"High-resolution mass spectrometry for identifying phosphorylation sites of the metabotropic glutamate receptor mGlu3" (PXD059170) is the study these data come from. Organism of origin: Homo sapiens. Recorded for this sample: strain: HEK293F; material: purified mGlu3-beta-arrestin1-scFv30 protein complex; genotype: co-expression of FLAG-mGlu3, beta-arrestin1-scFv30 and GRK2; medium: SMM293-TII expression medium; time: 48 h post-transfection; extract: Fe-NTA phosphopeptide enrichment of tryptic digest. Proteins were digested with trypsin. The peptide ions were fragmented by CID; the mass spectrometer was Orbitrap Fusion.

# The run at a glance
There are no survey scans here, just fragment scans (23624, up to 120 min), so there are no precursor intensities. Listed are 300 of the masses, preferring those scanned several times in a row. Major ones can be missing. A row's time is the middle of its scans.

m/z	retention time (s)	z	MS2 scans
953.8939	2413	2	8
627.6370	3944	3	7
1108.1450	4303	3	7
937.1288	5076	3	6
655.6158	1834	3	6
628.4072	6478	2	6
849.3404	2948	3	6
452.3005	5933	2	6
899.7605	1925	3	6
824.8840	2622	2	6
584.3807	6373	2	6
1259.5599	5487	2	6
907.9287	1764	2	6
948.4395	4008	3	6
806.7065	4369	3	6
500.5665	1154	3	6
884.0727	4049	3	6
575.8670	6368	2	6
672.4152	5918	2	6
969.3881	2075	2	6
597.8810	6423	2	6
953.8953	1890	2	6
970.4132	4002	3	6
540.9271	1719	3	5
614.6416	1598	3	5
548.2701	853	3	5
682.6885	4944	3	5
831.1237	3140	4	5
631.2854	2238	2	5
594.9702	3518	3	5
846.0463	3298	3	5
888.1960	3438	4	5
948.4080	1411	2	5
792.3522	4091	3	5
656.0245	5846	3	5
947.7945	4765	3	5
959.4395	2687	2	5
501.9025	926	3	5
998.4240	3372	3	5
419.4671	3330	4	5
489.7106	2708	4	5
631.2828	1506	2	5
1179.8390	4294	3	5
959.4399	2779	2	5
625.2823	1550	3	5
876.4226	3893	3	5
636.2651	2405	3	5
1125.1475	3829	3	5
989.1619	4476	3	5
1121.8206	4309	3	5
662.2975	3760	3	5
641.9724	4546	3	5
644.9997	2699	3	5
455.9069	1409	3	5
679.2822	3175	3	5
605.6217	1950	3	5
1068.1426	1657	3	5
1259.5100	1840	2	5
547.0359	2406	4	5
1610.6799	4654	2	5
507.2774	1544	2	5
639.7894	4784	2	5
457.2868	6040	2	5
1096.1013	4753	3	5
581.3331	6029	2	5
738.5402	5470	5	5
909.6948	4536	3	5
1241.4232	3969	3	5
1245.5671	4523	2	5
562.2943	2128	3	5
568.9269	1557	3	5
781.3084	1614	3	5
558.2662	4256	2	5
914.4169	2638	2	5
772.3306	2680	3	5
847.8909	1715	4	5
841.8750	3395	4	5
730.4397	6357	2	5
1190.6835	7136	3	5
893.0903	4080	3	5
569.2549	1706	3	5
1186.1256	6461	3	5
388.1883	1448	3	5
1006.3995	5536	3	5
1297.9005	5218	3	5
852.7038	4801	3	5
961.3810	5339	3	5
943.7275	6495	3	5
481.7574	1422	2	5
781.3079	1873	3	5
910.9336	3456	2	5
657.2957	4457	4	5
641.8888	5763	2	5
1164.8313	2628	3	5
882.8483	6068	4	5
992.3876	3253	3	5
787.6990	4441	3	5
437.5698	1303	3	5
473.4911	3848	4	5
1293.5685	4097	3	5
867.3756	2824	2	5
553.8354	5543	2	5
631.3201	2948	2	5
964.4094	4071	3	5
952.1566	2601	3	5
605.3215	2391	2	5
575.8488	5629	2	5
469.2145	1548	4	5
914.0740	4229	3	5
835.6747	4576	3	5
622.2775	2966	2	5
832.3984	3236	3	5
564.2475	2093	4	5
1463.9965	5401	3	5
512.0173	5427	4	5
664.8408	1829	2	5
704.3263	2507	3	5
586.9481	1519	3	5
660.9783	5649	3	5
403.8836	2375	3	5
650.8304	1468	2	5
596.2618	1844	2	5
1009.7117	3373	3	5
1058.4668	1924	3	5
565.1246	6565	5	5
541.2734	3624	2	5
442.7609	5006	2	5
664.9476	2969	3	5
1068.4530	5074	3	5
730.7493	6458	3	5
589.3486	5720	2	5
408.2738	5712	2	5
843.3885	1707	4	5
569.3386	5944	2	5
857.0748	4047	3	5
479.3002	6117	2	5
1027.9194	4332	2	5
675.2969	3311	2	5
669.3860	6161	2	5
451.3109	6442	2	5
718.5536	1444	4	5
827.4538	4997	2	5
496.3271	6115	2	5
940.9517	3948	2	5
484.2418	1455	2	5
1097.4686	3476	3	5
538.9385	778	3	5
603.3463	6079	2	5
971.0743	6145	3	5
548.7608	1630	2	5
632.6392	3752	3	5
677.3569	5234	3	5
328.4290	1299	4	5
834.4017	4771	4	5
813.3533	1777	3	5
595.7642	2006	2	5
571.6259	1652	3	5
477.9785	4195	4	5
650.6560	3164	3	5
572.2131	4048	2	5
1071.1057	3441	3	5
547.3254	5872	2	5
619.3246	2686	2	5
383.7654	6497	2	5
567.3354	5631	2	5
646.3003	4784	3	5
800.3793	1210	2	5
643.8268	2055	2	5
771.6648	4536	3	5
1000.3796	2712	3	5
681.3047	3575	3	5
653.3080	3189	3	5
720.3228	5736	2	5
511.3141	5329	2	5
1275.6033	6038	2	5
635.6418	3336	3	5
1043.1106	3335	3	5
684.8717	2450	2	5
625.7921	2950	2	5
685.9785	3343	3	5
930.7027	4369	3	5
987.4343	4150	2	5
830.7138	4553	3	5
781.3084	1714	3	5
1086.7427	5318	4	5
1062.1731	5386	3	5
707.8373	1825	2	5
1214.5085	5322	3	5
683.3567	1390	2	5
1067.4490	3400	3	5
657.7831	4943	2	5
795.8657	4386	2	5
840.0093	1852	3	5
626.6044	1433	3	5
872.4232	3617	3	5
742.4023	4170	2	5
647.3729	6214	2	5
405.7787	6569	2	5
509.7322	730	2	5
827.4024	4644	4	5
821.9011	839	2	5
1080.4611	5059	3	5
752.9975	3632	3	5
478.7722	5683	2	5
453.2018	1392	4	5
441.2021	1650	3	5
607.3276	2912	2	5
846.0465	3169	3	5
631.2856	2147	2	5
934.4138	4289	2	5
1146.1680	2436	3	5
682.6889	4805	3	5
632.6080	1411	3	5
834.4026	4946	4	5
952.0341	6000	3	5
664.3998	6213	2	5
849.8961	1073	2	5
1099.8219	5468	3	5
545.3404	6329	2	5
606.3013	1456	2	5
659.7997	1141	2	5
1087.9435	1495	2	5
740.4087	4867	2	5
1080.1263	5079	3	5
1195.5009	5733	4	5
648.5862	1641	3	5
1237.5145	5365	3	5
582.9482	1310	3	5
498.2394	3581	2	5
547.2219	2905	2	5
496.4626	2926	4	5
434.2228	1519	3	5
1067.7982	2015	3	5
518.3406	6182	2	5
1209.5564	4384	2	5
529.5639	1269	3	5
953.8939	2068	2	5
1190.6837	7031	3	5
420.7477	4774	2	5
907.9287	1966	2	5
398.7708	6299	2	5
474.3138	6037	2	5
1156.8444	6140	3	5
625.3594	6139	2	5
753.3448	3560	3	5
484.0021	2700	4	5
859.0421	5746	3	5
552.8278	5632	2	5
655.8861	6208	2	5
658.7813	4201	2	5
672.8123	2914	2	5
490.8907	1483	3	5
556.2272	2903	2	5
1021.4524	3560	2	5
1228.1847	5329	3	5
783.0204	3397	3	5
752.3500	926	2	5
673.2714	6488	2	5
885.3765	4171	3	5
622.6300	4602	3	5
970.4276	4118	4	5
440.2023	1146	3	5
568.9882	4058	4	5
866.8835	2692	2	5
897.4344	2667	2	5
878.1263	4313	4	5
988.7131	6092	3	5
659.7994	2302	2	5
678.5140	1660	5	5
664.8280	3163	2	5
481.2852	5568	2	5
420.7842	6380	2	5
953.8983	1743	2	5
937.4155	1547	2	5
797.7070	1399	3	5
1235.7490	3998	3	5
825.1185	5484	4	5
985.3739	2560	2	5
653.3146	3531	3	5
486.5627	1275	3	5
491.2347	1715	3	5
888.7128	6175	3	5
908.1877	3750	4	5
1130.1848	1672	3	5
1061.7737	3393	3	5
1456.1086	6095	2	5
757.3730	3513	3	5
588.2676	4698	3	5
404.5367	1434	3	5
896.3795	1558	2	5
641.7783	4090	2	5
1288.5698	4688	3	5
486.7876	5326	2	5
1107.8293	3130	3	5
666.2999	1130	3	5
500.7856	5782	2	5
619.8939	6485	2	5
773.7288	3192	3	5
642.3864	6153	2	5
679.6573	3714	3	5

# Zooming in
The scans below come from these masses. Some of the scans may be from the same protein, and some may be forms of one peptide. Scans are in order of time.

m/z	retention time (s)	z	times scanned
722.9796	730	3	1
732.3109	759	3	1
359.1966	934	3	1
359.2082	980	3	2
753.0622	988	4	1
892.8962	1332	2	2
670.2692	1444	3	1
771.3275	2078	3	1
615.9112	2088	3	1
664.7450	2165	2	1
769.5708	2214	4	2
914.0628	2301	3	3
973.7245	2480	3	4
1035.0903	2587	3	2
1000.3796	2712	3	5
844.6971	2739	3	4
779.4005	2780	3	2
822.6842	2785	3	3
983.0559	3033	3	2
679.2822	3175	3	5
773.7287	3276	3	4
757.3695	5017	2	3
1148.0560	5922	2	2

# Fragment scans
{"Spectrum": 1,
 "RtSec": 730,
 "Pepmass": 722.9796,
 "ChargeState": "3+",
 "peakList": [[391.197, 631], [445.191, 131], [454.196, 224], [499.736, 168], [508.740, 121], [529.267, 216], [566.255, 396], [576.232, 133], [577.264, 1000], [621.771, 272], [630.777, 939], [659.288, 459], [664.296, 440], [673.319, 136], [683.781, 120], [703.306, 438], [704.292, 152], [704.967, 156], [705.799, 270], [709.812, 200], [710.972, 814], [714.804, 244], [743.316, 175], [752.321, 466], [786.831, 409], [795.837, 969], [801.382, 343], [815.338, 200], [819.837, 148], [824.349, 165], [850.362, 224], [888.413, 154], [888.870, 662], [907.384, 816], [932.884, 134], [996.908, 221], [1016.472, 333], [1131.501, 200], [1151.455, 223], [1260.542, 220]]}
Possible identities:
* KGDVEGSQSQDEGEGSGESER [confident, 99%]
From: Structural maintenance of chromosomes protein 3 (SMC3, Q9UQE7)
Peaks accounted for:
391.20,y(3)
445.19,y(9)-H2O^2+
454.20,y(9)^2+
499.74,b(10)-H2O^2+
508.74,b(10)^2+
529.27,b(5)
566.26,b(11)^2+
576.23,y(11)^2+
577.26,y(5)
621.77,b(12)-H2O^2+
630.78,b(12)^2+
659.29,b(13)^2+
664.30,y(6)
673.32,b(7)
683.78,y(13)^2+
703.31,y(7)-H2O
704.29,y(7)-NH3
714.80,b(14)-H2O^2+
743.32,b(15)-H2O^2+
752.32,b(15)^2+
786.83,b(16)-H2O^2+
795.84,b(16)^2+
801.38,b(8)
815.34,b(17)-H2O^2+
819.84,y(16)^2+
824.35,b(17)^2+
850.36,y(8)
888.41,b(9)
888.87,b(18)^2+
907.38,y(9)
996.91,b(20)^2+
1016.47,b(10)
1131.50,b(11)
1151.46,y(11)
1260.54,b(12)

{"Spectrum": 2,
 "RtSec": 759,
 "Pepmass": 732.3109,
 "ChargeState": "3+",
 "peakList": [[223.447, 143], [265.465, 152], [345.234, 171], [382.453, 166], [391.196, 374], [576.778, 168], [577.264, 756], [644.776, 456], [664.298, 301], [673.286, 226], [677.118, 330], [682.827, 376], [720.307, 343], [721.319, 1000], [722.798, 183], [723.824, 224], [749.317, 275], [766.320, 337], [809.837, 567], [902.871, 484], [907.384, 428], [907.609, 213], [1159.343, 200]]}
Possible identities:
* (fo)-KGDVEGSQSQDEGEGSGESER [unlikely, 25%]
From: Structural maintenance of chromosomes protein 3 (SMC3, Q9UQE7), if the peptide is right
Peaks accounted for:
391.20,y(3)
577.26,y(5)
644.78,b(12)^2+
664.30,y(6)
673.29,b(13)^2+
721.32,y(7)
766.32,b(15)^2+
809.84,b(16)^2+
902.87,b(18)^2+
907.38,y(9)

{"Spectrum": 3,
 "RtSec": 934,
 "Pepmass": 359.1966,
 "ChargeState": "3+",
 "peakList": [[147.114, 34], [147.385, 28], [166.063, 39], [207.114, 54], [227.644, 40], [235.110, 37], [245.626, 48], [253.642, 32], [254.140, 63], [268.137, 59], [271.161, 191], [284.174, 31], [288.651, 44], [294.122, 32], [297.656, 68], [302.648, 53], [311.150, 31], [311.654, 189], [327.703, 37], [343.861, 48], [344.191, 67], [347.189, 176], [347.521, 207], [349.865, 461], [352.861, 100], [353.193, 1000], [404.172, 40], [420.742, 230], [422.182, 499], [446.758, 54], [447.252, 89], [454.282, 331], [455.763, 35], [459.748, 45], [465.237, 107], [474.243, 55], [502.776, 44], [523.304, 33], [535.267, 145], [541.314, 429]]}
Possible identities:
* (fo)-HQQLSGLHK [probable, 90%]
From: RNA-binding protein 10 (RBM10, P98175)
Peaks accounted for:
147.11,y(1)
166.06,b(1)
227.64,y(4)^2+
268.14,b(4)^2+
271.16,y(5)^2+
284.17,y(2)
294.12,b(2)
302.65,b(5)-H2O^2+
311.65,b(5)^2+
327.70,y(6)^2+
353.19,precursor-H2O^3+
404.17,b(3)-H2O
422.18,b(3)
446.76,y(8)-H2O^2+
447.25,y(8)-NH3^2+
454.28,y(4)
455.76,y(8)^2+
465.24,b(8)^2+
523.30,y(5)-H2O
535.27,b(4)
541.31,y(5)

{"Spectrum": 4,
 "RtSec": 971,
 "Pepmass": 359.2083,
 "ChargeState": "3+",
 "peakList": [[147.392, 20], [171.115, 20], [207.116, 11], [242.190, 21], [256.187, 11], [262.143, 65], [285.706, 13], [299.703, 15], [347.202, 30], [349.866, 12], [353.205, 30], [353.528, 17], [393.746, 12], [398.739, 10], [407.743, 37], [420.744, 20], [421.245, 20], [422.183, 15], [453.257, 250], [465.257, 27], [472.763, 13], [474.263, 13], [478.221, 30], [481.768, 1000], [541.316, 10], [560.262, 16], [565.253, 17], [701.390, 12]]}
Possible identities:
* LGGK(me3)LSSEDK [probable, 85%]
From: Endoplasmic reticulum chaperone BiP (HSPA5, P11021)
Peaks accounted for:
171.12,b(2)
256.19,b(5)^2+
262.14,y(2)
299.70,b(6)^2+
353.21,precursor-H2O^3+
398.74,b(8)-H2O^2+
407.74,b(8)^2+
453.26,y(8)^2+
465.26,b(9)^2+
472.76,y(9)-H2O^2+
478.22,y(4)
481.77,y(9)^2+
565.25,y(5)

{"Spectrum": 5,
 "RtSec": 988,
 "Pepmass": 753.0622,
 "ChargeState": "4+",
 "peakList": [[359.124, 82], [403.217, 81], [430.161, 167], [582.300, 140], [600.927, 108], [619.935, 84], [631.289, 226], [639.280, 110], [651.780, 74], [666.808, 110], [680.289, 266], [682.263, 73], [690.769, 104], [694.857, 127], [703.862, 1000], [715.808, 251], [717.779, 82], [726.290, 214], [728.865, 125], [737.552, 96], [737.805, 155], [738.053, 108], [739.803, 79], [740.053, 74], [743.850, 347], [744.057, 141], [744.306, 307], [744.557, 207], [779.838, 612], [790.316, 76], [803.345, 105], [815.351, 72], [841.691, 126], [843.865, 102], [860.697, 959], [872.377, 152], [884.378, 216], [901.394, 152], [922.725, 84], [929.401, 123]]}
Possible identities:
* (fo)-TDNAGDQHGGGGGGGGGAGAAGGGGGGENYDDPHK [unlikely, 35%]
From: Heterogeneous nuclear ribonucleoprotein L (HNRNPL, P14866), if the peptide is right
Peaks accounted for:
359.12,b(3)
430.16,b(4)
600.93,y(21)^3+
619.94,y(22)^3+
651.78,y(13)^2+
680.29,y(14)^2+
682.26,b(17)-NH3^2+
690.77,b(17)^2+
715.81,y(15)^2+
717.78,b(18)-NH3^2+
726.29,b(18)^2+
779.84,y(17)^2+
790.32,b(20)^2+
803.35,y(29)^3+
815.35,y(18)^2+
841.69,y(30)^3+
843.87,y(19)^2+
860.70,y(31)^3+
872.38,y(20)^2+
884.38,y(32)^3+
929.40,y(22)^2+

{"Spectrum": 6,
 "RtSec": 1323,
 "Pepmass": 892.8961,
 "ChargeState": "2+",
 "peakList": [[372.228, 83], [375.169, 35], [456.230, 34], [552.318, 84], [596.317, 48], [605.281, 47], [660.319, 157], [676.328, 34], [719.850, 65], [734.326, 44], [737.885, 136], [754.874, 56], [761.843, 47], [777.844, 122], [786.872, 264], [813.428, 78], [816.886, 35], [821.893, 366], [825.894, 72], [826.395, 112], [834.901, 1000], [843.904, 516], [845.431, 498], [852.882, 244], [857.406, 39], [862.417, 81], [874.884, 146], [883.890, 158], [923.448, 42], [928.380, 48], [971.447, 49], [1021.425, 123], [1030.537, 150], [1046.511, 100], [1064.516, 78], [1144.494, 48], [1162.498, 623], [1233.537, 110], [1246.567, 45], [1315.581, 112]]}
Possible identities:
* VMSSFAPHNSSTS(ph)PQK [probable, 90%]
From: Transcription factor SOX-5 (SOX5, P35711)
Peaks accounted for:
372.23,y(3)
605.28,b(6)-H2O
734.33,y(13)^2+
777.84,y(14)^2+
843.90,precursor-H3PO4^2+
857.41,b(8)
883.89,precursor-H2O^2+
928.38,y(8)
971.45,b(9)
1064.52,y(10)-H3PO4
1144.49,y(10)-H2O
1162.50,y(10)
1233.54,y(11)
1246.57,b(12)
1315.58,b(13)-H3PO4

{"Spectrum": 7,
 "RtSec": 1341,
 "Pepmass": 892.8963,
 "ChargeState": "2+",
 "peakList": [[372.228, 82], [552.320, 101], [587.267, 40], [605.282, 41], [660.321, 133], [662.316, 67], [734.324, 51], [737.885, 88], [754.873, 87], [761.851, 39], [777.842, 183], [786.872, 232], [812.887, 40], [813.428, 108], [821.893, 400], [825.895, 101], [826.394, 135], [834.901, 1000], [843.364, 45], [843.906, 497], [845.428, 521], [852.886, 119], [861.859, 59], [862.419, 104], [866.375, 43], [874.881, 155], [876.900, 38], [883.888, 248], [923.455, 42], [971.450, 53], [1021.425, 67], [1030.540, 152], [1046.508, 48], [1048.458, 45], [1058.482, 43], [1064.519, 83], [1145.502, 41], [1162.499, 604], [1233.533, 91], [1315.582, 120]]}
The same precursor as scan 6 and at about the same time. Shared peaks include that scan's b(9), y(3), y(10), y(11), y(13)^2+ and y(14)^2+.
Possible identities:
* VMSSFAPHNSSTS(ph)PQK [likely, 70%]
* VMSSFAPHNSST(ph)SPQK [unlikely, 15%]
* VMSSFAPHNSS(ph)TSPQK [unlikely, 10%]
The peaks do not settle the modification site.
From: Transcription factor SOX-5 (SOX5, P35711)
Peaks accounted for (best match):
372.23,y(3)
605.28,b(6)-H2O
734.32,y(13)^2+
777.84,y(14)^2+
843.36,y(15)^2+
843.91,precursor-H3PO4^2+
883.89,precursor-H2O^2+
971.45,b(9)
1058.48,b(10)
1064.52,y(10)-H3PO4
1162.50,y(10)
1233.53,y(11)
1315.58,b(13)-H3PO4

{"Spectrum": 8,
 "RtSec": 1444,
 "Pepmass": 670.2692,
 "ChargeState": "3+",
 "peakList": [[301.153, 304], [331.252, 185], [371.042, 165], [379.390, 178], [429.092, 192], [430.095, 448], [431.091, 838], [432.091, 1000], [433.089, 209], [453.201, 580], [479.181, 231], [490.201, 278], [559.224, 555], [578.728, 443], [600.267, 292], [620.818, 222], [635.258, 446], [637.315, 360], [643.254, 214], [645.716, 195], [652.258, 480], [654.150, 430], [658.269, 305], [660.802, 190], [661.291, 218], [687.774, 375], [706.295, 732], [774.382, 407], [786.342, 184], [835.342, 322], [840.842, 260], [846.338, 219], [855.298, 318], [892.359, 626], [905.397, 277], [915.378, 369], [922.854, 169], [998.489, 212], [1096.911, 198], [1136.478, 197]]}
Possible identities:
* NQVEEDAEDSGEADDEEK [probable, 90%]
From: WD repeat and HMG-box DNA-binding protein 1 (WDHD1, O75717)
Peaks accounted for:
490.20,y(9)^2+
600.27,b(5)
635.26,y(5)
706.30,y(6)
835.34,y(7)
892.36,y(8)
915.38,b(8)

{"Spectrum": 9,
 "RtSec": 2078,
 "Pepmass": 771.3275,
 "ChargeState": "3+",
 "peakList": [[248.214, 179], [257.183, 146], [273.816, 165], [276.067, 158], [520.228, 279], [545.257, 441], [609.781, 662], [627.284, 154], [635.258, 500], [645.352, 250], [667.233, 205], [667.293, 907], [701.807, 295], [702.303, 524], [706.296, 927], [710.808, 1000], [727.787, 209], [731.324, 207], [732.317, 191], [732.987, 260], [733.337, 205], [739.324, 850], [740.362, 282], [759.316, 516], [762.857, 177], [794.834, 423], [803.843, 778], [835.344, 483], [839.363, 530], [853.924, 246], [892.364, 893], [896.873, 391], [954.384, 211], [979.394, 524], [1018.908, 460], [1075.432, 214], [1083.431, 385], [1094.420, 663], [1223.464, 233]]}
Compared with scan 8, this peptide measures about 303.17 Da heavier. Recurring here: that scan's y(5), y(6), y(7) and y(8).
Possible identities:
* FRNQVEEDAEDSGEADDEEK [confident, 99%]
From: WD repeat and HMG-box DNA-binding protein 1 (WDHD1, O75717)
Peaks accounted for:
520.23,y(4)
545.26,b(9)^2+
609.78,b(10)^2+
635.26,y(5)
645.35,b(5)
667.29,b(11)^2+
701.81,b(12)-H2O^2+
702.30,b(12)-NH3^2+
706.30,y(6)
710.81,b(12)^2+
739.32,b(13)^2+
794.83,b(14)-H2O^2+
803.84,b(14)^2+
835.34,y(7)
839.36,b(15)^2+
892.36,y(8)
896.87,b(16)^2+
954.38,b(17)^2+
979.39,y(9)
1018.91,b(18)^2+
1083.43,b(19)^2+
1094.42,y(10)
1223.46,y(11)

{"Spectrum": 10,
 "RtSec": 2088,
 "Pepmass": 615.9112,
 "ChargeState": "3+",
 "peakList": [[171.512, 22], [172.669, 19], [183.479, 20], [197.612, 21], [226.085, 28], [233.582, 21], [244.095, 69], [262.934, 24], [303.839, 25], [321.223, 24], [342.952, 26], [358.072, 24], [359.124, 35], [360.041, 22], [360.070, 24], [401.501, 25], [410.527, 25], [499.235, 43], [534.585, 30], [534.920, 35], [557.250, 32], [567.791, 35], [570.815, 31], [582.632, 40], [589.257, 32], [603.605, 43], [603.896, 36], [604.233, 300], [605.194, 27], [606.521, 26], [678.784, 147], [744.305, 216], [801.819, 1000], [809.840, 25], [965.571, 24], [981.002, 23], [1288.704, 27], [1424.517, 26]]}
Possible identities:
* DQDMDEDYNREMER [probable, 90%]
From: YLP motif-containing protein 1 (YLPM1, P49750)
Peaks accounted for:
226.09,b(2)-H2O
244.10,b(2)
359.12,b(3)
499.24,y(7)^2+
605.19,b(5)
678.78,y(10)^2+
744.31,y(11)^2+
801.82,y(12)^2+

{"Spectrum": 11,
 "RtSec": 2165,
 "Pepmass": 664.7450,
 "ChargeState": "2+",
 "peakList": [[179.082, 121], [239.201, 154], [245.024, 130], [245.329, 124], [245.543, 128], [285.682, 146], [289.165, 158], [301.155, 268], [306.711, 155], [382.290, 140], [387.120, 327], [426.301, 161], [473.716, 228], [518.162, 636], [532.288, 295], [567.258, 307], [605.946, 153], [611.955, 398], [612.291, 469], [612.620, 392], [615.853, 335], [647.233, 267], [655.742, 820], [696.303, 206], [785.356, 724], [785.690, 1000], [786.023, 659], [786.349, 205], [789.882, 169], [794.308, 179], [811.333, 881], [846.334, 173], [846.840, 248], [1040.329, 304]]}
Possible identities:
* (fo)-DQDMDEDYNR [probable, 90%]
From: YLP motif-containing protein 1 (YLPM1, P49750)
Peaks accounted for:
289.17,y(2)
387.12,b(3)
518.16,b(4)
567.26,y(4)
655.74,precursor-H2O^2+
696.30,y(5)
794.31,y(6)-NH3
811.33,y(6)
1040.33,b(8)

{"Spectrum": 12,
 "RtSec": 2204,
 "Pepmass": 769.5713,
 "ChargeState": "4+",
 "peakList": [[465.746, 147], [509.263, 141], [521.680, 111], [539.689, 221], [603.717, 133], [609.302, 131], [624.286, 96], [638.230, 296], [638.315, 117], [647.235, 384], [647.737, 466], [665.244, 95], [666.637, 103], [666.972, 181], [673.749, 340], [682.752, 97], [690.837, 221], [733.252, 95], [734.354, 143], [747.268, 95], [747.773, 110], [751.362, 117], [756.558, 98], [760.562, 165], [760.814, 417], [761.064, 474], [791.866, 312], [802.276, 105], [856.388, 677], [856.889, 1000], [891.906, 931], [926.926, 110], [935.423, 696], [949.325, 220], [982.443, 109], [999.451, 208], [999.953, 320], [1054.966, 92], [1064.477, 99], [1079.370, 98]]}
Possible identities:
* HDYDDSSEEQSAEDSYEASPGSETQRR [probable, 90%]
From: RNA-binding protein 10 (RBM10, P98175)
Peaks accounted for:
465.75,y(8)^2+
509.26,y(9)^2+
539.69,b(9)^2+
603.72,b(10)^2+
609.30,y(11)^2+
638.23,b(11)-H2O^2+
647.24,b(11)^2+
647.74,b(11)^2+ isotope
666.64,y(18)^3+
666.97,y(18)^3+ isotope
673.75,b(12)-H2O^2+
682.75,b(12)^2+
690.84,y(12)^2+
733.25,b(6)
734.35,y(13)^2+
791.87,y(14)^2+
802.28,b(7)-H2O
856.39,y(15)^2+
856.89,y(15)^2+ isotope
891.91,y(16)^2+
935.42,y(17)^2+
949.33,b(8)
999.45,y(18)^2+
999.95,y(18)^2+ isotope
1054.97,y(19)-H2O^2+

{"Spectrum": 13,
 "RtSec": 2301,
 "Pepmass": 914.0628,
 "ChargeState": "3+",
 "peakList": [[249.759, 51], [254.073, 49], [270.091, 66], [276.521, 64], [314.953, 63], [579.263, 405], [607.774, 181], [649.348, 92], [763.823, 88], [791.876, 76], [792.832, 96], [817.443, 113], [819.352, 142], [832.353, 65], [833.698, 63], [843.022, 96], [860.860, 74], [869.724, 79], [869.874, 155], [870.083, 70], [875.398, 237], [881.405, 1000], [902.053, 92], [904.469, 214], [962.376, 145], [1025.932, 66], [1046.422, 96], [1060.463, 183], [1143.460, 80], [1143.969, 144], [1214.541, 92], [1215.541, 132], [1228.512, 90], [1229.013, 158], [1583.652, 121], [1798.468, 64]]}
Possible identities:
* AAAAGLGHPASPGGS(ph)EDGPPGSEEEDAAR [probable, 90%]
From: AT-rich interactive domain-containing protein 3A (ARID3A, Q99856)
Peaks accounted for:
579.26,y(11)^2+
607.77,y(12)^2+
649.35,b(8)
763.82,b(17)^2+
791.88,b(19)-H3PO4^2+
792.83,y(16)-H3PO4^2+
817.44,b(10)
819.35,y(7)
843.02,y(26)^3+
869.87,y(18)-H3PO4^2+
881.41,precursor-H3PO4^3+
904.47,b(11)
962.38,y(19)^2+
1025.93,b(23)^2+
1046.42,y(21)^2+
1060.46,y(10)
1143.46,y(23)^2+
1143.97,y(23)^2+ isotope
1214.54,y(12)
1215.54,y(12) isotope
1228.51,y(25)^2+
1229.01,y(25)^2+ isotope
1583.65,b(18)

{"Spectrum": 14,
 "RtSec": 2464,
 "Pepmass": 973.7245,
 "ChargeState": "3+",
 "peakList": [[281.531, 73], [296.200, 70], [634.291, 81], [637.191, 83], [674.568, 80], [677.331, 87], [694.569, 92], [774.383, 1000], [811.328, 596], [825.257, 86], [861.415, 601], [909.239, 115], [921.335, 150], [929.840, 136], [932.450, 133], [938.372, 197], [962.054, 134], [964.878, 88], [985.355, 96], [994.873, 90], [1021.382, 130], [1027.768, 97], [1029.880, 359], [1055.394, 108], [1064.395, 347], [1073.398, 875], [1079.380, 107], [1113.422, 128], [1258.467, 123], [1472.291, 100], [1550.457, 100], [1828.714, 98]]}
Possible identities:
* HDYDDSSEEQSAEDSYEASPGSETQR [possible, 60%]
From: RNA-binding protein 10 (RBM10, P98175), if the peptide is right
Peaks accounted for:
677.33,y(6)
774.38,y(7)
861.42,y(8)
921.34,b(16)-NH3^2+
929.84,b(16)^2+
932.45,y(9)
985.36,b(17)-H2O^2+
1029.88,b(18)^2+
1064.40,b(19)-H2O^2+
1073.40,b(19)^2+
1258.47,b(23)^2+

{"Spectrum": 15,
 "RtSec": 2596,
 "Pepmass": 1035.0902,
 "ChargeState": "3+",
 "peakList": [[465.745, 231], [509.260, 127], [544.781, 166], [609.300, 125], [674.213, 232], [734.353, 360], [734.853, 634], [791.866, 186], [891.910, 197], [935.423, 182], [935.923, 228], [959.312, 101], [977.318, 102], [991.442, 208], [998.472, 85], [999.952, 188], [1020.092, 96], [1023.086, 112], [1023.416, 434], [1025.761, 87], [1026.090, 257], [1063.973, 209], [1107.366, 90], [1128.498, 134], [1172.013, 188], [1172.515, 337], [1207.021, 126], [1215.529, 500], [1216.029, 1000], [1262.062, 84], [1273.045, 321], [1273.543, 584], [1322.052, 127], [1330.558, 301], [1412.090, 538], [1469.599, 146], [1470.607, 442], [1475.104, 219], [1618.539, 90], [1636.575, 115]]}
Against scan 12, this peptide measures about 27.99 Da heavier. Recurring here: scan 12's y(8)^2+, y(9)^2+, y(11)^2+, y(13)^2+, y(14)^2+, y(16)^2+ and y(17)^2+. Moved by the same mass: that scan's b(8) to 977.32.
Possible identities:
* (fo)-HDYDDSSEEQSAEDSYEASPGSETQRR [probable, 85%]
From: RNA-binding protein 10 (RBM10, P98175)
Peaks accounted for:
465.75,y(8)^2+
509.26,y(9)^2+
544.78,y(10)^2+
609.30,y(11)^2+
674.21,b(5)
734.35,y(13)^2+
734.85,y(13)^2+ isotope
791.87,y(14)^2+
891.91,y(16)^2+
935.42,y(17)^2+
935.92,y(17)^2+ isotope
959.31,b(8)-H2O
977.32,b(8)
1063.97,y(19)^2+
1128.50,y(20)^2+
1172.01,y(21)^2+
1172.52,y(21)^2+ isotope
1207.02,y(22)-NH3^2+
1215.53,y(22)^2+
1216.03,y(22)^2+ isotope
1273.05,y(23)^2+
1273.54,y(23)^2+ isotope
1322.05,y(24)-NH3^2+
1330.56,y(24)^2+
1412.09,y(25)^2+
1469.60,y(26)^2+
1636.58,b(14)

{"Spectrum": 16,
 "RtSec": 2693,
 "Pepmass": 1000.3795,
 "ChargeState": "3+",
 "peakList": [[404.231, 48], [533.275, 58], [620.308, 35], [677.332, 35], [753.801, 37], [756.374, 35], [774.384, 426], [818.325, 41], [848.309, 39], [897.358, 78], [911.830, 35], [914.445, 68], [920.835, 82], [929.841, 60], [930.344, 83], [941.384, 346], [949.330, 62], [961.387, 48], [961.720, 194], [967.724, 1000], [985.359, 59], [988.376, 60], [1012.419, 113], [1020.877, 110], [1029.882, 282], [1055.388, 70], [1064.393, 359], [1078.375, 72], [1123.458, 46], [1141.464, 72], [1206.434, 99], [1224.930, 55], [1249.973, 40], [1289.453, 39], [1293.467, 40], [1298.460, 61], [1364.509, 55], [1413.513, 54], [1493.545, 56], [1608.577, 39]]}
Compared with scan 12, this peptide measures about 76.14 Da lighter. The peaks in common include that scan's b(8). Shifted by that mass, divided by the ion's charge: that scan's y(14)^2+ to 753.80 (y(13)^2+ here), y(15)^2+ to 818.33 (y(14)^2+ here), y(17)^2+ to 897.36 (y(16)^2+ here), y(18)^2+ to 961.39 (y(17)^2+ here).
Possible identities:
* HDYDDSSEEQSAEDSYEAS(ph)PGSETQR [confident, 99%]
From: RNA-binding protein 10 (RBM10, P98175)
Peaks accounted for:
404.23,y(3)
533.28,y(4)
620.31,y(5)
677.33,y(6)
753.80,y(13)^2+
756.37,y(7)-H2O
774.38,y(7)
818.33,y(14)^2+
848.31,b(15)^2+
897.36,y(16)^2+
914.45,y(9)-H3PO4
920.84,b(16)-H2O^2+
929.84,b(16)^2+
930.34,b(16)^2+ isotope
941.38,y(8)
949.33,b(8)
961.39,y(17)^2+
967.72,precursor-H3PO4^3+
985.36,b(17)-H2O^2+
1012.42,y(9)
1020.88,b(18)-H2O^2+
1029.88,b(18)^2+
1064.39,b(19)-H3PO4^2+
1078.38,b(9)
1123.46,y(10)-H2O
1141.46,y(10)
1206.43,b(10)
1224.93,b(22)-H2O^2+
1289.45,b(23)-H2O^2+
1293.47,b(11)
1298.46,b(23)^2+
1364.51,b(12)
1493.55,b(13)
1608.58,b(14)

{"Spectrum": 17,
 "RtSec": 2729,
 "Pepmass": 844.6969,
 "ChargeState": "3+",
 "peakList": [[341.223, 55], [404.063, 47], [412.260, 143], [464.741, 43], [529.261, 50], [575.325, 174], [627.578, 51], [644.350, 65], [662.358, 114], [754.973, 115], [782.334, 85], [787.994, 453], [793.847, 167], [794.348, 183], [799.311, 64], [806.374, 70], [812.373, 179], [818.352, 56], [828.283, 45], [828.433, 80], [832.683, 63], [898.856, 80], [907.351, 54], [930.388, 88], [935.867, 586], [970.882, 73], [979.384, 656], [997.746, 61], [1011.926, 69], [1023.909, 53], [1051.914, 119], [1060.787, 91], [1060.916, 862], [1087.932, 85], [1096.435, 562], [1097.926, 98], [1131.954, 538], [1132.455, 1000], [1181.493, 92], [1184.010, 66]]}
Possible identities:
* GLVAAYSGESDS(ph)EEEQERGGPER [possible, 55%]
* GLVAAYSGES(ph)DSEEEQERGGPER [possible, 40%]
The peaks do not settle the modification site.
From: RNA-binding protein 10 (RBM10, P98175)
Peaks accounted for (best match):
341.22,b(4)
412.26,b(5)
464.74,y(8)^2+
529.26,y(9)^2+
575.33,b(6)
644.35,b(7)-H2O
662.36,b(7)
754.97,y(20)^3+
787.99,y(21)^3+
793.85,y(14)-H3PO4^2+
794.35,y(14)-H3PO4^2+ isotope
799.31,y(13)^2+
907.35,y(15)^2+
930.39,y(17)-H3PO4^2+
935.87,y(16)^2+
979.38,y(17)^2+
1011.93,y(18)-H3PO4^2+
1051.91,y(18)-H2O^2+
1060.92,y(18)^2+
1087.93,y(19)-NH3^2+
1096.44,y(19)^2+
1131.95,y(20)^2+
1132.46,y(20)^2+ isotope
1181.49,y(21)^2+

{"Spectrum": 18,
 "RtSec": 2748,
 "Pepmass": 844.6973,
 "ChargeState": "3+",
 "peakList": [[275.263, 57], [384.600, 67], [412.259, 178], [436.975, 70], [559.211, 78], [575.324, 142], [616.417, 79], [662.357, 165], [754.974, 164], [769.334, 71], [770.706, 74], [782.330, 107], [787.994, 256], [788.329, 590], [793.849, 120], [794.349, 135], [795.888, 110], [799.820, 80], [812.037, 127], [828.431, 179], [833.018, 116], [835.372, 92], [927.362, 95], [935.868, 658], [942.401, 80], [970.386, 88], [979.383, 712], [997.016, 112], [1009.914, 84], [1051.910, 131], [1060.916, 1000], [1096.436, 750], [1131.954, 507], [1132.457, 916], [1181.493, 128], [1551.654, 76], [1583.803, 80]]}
Possible identities:
* GLVAAYSGES(ph)DSEEEQERGGPER [possible, 55%]
* GLVAAYSGESDS(ph)EEEQERGGPER [unlikely, 35%]
The peaks do not settle the modification site.
From: RNA-binding protein 10 (RBM10, P98175)
Peaks accounted for (best match):
412.26,b(5)
575.32,b(6)
662.36,b(7)
754.97,y(20)^3+
787.99,y(21)^3+
788.33,y(21)^3+ isotope
793.85,y(14)-H3PO4^2+
794.35,y(14)-H3PO4^2+ isotope
812.04,precursor-H3PO4^3+
927.36,y(16)-NH3^2+
935.87,y(16)^2+
970.39,y(17)-H2O^2+
979.38,y(17)^2+
1051.91,y(18)-H2O^2+
1060.92,y(18)^2+
1096.44,y(19)^2+
1131.95,y(20)^2+
1132.46,y(20)^2+ isotope
1181.49,y(21)^2+

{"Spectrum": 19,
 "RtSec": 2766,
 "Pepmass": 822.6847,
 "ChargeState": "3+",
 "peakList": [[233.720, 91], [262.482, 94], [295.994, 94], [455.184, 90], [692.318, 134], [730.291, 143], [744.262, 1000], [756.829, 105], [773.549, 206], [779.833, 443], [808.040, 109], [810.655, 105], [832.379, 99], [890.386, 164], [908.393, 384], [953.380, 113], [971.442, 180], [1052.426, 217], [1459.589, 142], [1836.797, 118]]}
Possible identities:
* (fo)-KVEEEQEADEEDVSEEEAESK [unlikely, 25%]
From: Thioredoxin-related transmembrane protein 1 (TMX1, Q9H3N1), if the peptide is right
Peaks accounted for:
692.32,y(6)
730.29,b(12)^2+
779.83,b(13)^2+
890.39,y(8)-H2O
908.39,y(8)
971.44,b(8)
1052.43,b(18)^2+
1459.59,b(12)

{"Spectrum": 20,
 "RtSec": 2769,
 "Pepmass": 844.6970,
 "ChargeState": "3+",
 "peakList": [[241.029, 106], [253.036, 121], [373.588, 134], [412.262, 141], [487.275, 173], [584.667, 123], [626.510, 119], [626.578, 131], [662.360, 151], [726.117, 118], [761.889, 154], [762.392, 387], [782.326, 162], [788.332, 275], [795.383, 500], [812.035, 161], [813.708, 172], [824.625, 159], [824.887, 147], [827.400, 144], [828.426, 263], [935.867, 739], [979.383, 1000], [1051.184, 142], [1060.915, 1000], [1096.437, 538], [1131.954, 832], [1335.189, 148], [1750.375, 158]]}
Possible identities:
* GLVAAYSGES(ph)DSEEEQERGGPER [unlikely, 35%]
* GLVAAYSGESDS(ph)EEEQERGGPER [unlikely, 25%]
The peaks do not settle the modification site.
From: RNA-binding protein 10 (RBM10, P98175), if the peptide is right
Peaks accounted for (best match):
412.26,b(5)
662.36,b(7)
812.04,precursor-H3PO4^3+
935.87,y(16)^2+
979.38,y(17)^2+
1060.92,y(18)^2+
1096.44,y(19)^2+
1131.95,y(20)^2+

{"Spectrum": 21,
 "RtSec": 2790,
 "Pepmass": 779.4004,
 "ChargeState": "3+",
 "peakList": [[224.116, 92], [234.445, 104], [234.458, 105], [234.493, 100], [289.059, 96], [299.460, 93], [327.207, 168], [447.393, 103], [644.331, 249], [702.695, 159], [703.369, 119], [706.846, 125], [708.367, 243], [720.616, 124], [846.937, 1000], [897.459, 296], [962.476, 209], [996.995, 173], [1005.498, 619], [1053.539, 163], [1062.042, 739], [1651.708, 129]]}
Possible identities:
* NVLSETPAICPPQNTENQRPK [possible, 60%]
From: WD repeat and HMG-box DNA-binding protein 1 (WDHD1, O75717), if the peptide is right
Peaks accounted for:
327.21,b(3)
644.33,b(6)
708.37,y(19)^3+
846.94,y(15)^2+
897.46,y(16)^2+
1005.50,y(18)^2+
1062.04,y(19)^2+

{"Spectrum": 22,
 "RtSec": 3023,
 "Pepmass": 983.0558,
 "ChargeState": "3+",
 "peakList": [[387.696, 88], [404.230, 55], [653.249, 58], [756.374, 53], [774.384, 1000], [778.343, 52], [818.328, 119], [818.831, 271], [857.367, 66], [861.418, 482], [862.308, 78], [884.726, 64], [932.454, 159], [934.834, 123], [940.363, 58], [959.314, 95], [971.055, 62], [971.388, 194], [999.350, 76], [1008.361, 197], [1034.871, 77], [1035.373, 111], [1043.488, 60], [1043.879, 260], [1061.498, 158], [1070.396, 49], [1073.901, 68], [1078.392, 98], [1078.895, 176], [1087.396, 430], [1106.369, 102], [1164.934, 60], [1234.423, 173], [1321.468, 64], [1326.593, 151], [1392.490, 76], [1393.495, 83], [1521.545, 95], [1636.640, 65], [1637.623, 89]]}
Possible identities: none found

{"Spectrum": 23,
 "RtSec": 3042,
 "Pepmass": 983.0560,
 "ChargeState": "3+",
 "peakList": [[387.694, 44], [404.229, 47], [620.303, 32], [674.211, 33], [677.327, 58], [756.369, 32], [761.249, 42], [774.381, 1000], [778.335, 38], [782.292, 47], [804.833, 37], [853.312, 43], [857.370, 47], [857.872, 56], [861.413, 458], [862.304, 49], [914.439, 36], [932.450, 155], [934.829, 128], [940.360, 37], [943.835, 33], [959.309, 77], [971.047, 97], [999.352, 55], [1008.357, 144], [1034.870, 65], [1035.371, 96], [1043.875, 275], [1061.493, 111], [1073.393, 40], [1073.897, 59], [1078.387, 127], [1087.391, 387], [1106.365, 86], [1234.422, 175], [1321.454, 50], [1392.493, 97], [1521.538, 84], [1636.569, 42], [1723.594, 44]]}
Possible identities: no confident match

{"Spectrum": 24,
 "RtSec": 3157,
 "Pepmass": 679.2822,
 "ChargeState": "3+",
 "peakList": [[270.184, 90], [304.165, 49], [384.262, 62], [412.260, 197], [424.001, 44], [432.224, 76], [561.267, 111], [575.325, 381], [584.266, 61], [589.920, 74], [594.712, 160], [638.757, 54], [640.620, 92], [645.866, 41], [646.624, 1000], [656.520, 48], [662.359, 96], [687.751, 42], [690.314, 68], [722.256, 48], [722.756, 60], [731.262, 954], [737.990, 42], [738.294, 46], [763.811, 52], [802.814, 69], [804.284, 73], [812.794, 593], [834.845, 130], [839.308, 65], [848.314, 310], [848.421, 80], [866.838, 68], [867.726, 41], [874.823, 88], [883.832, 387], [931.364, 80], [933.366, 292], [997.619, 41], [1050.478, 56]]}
Possible identities:
* GLVAAYSGESDS(ph)EEEQER [probable, 85%]
* GLVAAYSGES(ph)DSEEEQER [unlikely, 10%]
The peaks do not settle the modification site.
From: RNA-binding protein 10 (RBM10, P98175)
Peaks accounted for (best match):
270.18,b(3)
304.17,y(2)
384.26,a(5)
412.26,b(5)
432.22,y(3)
561.27,y(4)
575.33,b(6)
594.71,y(9)^2+
638.76,y(11)-H3PO4^2+
646.62,precursor-H3PO4^3+
662.36,b(7)
687.75,y(11)^2+
690.31,y(5)
722.26,y(12)-H2O^2+
722.76,y(12)-H2O^2+ isotope
731.26,y(12)^2+
763.81,y(13)-H3PO4^2+
804.28,y(13)-NH3^2+
812.79,y(13)^2+
834.85,y(15)-H3PO4^2+
839.31,y(14)-H2O^2+
848.31,y(14)^2+
848.42,b(9)
874.82,y(15)-H2O^2+
883.83,y(15)^2+
933.37,y(16)^2+
1050.48,b(11)

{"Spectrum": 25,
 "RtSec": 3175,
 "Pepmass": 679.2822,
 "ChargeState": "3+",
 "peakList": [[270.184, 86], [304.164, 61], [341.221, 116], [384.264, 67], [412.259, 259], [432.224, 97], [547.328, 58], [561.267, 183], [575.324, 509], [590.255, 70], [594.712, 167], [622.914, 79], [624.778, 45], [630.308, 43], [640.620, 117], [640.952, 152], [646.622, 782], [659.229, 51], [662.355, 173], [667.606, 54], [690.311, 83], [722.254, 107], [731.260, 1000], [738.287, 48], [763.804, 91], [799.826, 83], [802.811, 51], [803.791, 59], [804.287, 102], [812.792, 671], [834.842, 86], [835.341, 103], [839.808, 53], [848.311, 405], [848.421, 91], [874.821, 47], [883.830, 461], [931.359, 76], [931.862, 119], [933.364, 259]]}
Same precursor as scan 24 and at about the same time. Shared peaks include that scan's y(4), y(5), y(9)^2+, y(12)^2+, y(13)^2+, y(14)^2+, y(15)^2+ and y(16)^2+.
Possible identities:
* GLVAAYSGESDS(ph)EEEQER [likely, 80%]
* GLVAAYSGES(ph)DSEEEQER [unlikely, 20%]
The peaks do not settle the modification site.
From: RNA-binding protein 10 (RBM10, P98175)
Peaks accounted for (best match):
270.18,b(3)
304.16,y(2)
341.22,b(4)
384.26,a(5)
412.26,b(5)
432.22,y(3)
547.33,a(6)
561.27,y(4)
575.32,b(6)
594.71,y(9)^2+
646.62,precursor-H3PO4^3+
659.23,y(10)^2+
662.36,b(7)
690.31,y(5)
722.25,y(12)-H2O^2+
731.26,y(12)^2+
763.80,y(13)-H3PO4^2+
803.79,y(13)-H2O^2+
804.29,y(13)-NH3^2+
812.79,y(13)^2+
834.84,y(15)-H3PO4^2+
835.34,y(15)-H3PO4^2+ isotope
848.31,y(14)^2+
848.42,b(9)
874.82,y(15)-H2O^2+
883.83,y(15)^2+
933.36,y(16)^2+

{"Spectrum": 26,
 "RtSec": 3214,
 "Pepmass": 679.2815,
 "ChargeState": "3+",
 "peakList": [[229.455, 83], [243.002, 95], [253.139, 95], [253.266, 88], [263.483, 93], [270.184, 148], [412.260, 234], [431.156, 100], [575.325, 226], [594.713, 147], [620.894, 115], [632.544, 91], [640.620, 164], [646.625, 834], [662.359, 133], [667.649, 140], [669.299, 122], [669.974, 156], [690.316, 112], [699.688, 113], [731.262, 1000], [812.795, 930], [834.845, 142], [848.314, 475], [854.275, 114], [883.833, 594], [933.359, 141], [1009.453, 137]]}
Same precursor as scan 24. Shared peaks include that scan's b(7), y(5), y(9)^2+, y(12)^2+, y(13)^2+, y(14)^2+, y(15)^2+ and y(16)^2+.
Possible identities:
* GLVAAYSGESDS(ph)EEEQER [likely, 65%]
* GLVAAYSGES(ph)DSEEEQER [unlikely, 25%]
The peaks do not settle the modification site.
From: RNA-binding protein 10 (RBM10, P98175)
Peaks accounted for (best match):
270.18,b(3)
412.26,b(5)
575.33,b(6)
594.71,y(9)^2+
646.63,precursor-H3PO4^3+
662.36,b(7)
690.32,y(5)
731.26,y(12)^2+
812.80,y(13)^2+
834.85,y(15)-H3PO4^2+
848.31,y(14)^2+
883.83,y(15)^2+
933.36,y(16)^2+

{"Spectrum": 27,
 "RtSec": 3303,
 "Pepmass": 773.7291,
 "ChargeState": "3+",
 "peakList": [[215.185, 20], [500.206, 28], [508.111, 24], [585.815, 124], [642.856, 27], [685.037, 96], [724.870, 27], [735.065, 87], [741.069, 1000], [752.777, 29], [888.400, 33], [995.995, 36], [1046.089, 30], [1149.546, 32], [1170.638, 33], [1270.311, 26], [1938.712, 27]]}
Possible identities: not identified

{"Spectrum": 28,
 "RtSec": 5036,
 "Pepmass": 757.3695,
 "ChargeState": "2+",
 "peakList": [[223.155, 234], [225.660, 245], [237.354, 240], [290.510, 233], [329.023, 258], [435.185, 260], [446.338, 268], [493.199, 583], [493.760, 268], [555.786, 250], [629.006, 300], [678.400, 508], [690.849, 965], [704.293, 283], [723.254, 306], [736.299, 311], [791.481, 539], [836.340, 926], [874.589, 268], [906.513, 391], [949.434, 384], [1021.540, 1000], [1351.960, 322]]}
Possible identities:
* INHTVILDDPFDD [probable, 90%]
From: Peptidyl-prolyl cis-trans isomerase-like 4 (PPIL4, Q8WUA2)
Peaks accounted for:
493.20,y(4)
678.40,b(6)
690.85,b(12)^2+
723.25,y(6)
791.48,b(7)
836.34,y(7)
906.51,b(8)
1021.54,b(9)

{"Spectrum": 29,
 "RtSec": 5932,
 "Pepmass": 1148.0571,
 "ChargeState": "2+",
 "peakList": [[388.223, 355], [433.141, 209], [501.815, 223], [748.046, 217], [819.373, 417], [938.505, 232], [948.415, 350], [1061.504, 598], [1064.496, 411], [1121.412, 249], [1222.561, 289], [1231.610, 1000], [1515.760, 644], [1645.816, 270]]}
Possible identities:
* ISYTDAEGNLGLLENVCDPSGK [probable, 90%]
From: WD repeat and HMG-box DNA-binding protein 1 (WDHD1, O75717)
Peaks accounted for:
388.22,y(4)
819.37,y(8)
948.42,y(9)
1061.50,y(10)
1064.50,b(10)
1231.61,y(12)
1515.76,y(15)

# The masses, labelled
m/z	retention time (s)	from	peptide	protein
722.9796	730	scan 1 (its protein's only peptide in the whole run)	KGDVEGSQSQDEGEGSGESER	SMC3 (rests on one peptide)
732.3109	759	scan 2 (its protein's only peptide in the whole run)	(fo)-KGDVEGSQSQDEGEGSGESER (only a guess)	SMC3, if the peptide is right (rests on one peptide)
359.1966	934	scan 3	(fo)-HQQLSGLHK	RBM10
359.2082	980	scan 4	LGGK(me3)LSSEDK	HSPA5
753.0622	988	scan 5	(fo)-TDNAGDQHGGGGGGGGGAGAAGGGGGGENYDDPHK (only a guess)	HNRNPL, if the peptide is right
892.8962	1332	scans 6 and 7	VMSSFAPHNSSTS(ph)PQK	SOX5
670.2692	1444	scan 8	NQVEEDAEDSGEADDEEK	WDHD1
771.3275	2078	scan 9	FRNQVEEDAEDSGEADDEEK	WDHD1
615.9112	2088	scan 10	DQDMDEDYNREMER	YLPM1
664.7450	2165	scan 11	(fo)-DQDMDEDYNR	YLPM1
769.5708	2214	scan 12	HDYDDSSEEQSAEDSYEASPGSETQRR	RBM10
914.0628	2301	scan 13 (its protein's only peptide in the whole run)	AAAAGLGHPASPGGS(ph)EDGPPGSEEEDAAR	ARID3A (rests on one peptide)
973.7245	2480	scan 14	HDYDDSSEEQSAEDSYEASPGSETQR (uncertain)	RBM10, if the peptide is right
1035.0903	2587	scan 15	(fo)-HDYDDSSEEQSAEDSYEASPGSETQRR	RBM10
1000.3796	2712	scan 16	HDYDDSSEEQSAEDSYEAS(ph)PGSETQR	RBM10
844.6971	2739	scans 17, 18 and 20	GLVAAYSGESDS(ph)EEEQERGGPER (site uncertain)	RBM10
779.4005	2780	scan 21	NVLSETPAICPPQNTENQRPK (uncertain)	WDHD1, if the peptide is right
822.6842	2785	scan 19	(fo)-KVEEEQEADEEDVSEEEAESK (only a guess)	TMX1, if the peptide is right
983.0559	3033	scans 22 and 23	unassigned	-
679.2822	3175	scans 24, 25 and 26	GLVAAYSGESDS(ph)EEEQER (site uncertain)	RBM10
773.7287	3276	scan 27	unassigned	-
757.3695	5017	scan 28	INHTVILDDPFDD	PPIL4
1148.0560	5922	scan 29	ISYTDAEGNLGLLENVCDPSGK	WDHD1

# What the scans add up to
- Scans 3, 12, 15, 16, 17, 18, 24, 25 and 26: 5 peptides of RNA-binding protein 10 (RBM10, P98175). These scans cover residues 55-81, 727-749 and 777-785 of its 930 residues. Scans 14 and 20 may belong here too.
- Scans 8, 9 and 29: 3 peptides of WD repeat and HMG-box DNA-binding protein 1 (WDHD1, O75717). These scans cover residues 288-309 and 857-876 of its 1129 residues. Scan 21 may belong here too.
- Scans 10 and 11: 2 peptides of YLP motif-containing protein 1 (YLPM1, P49750). These scans cover residues 1271-1284 of its 2146 residues.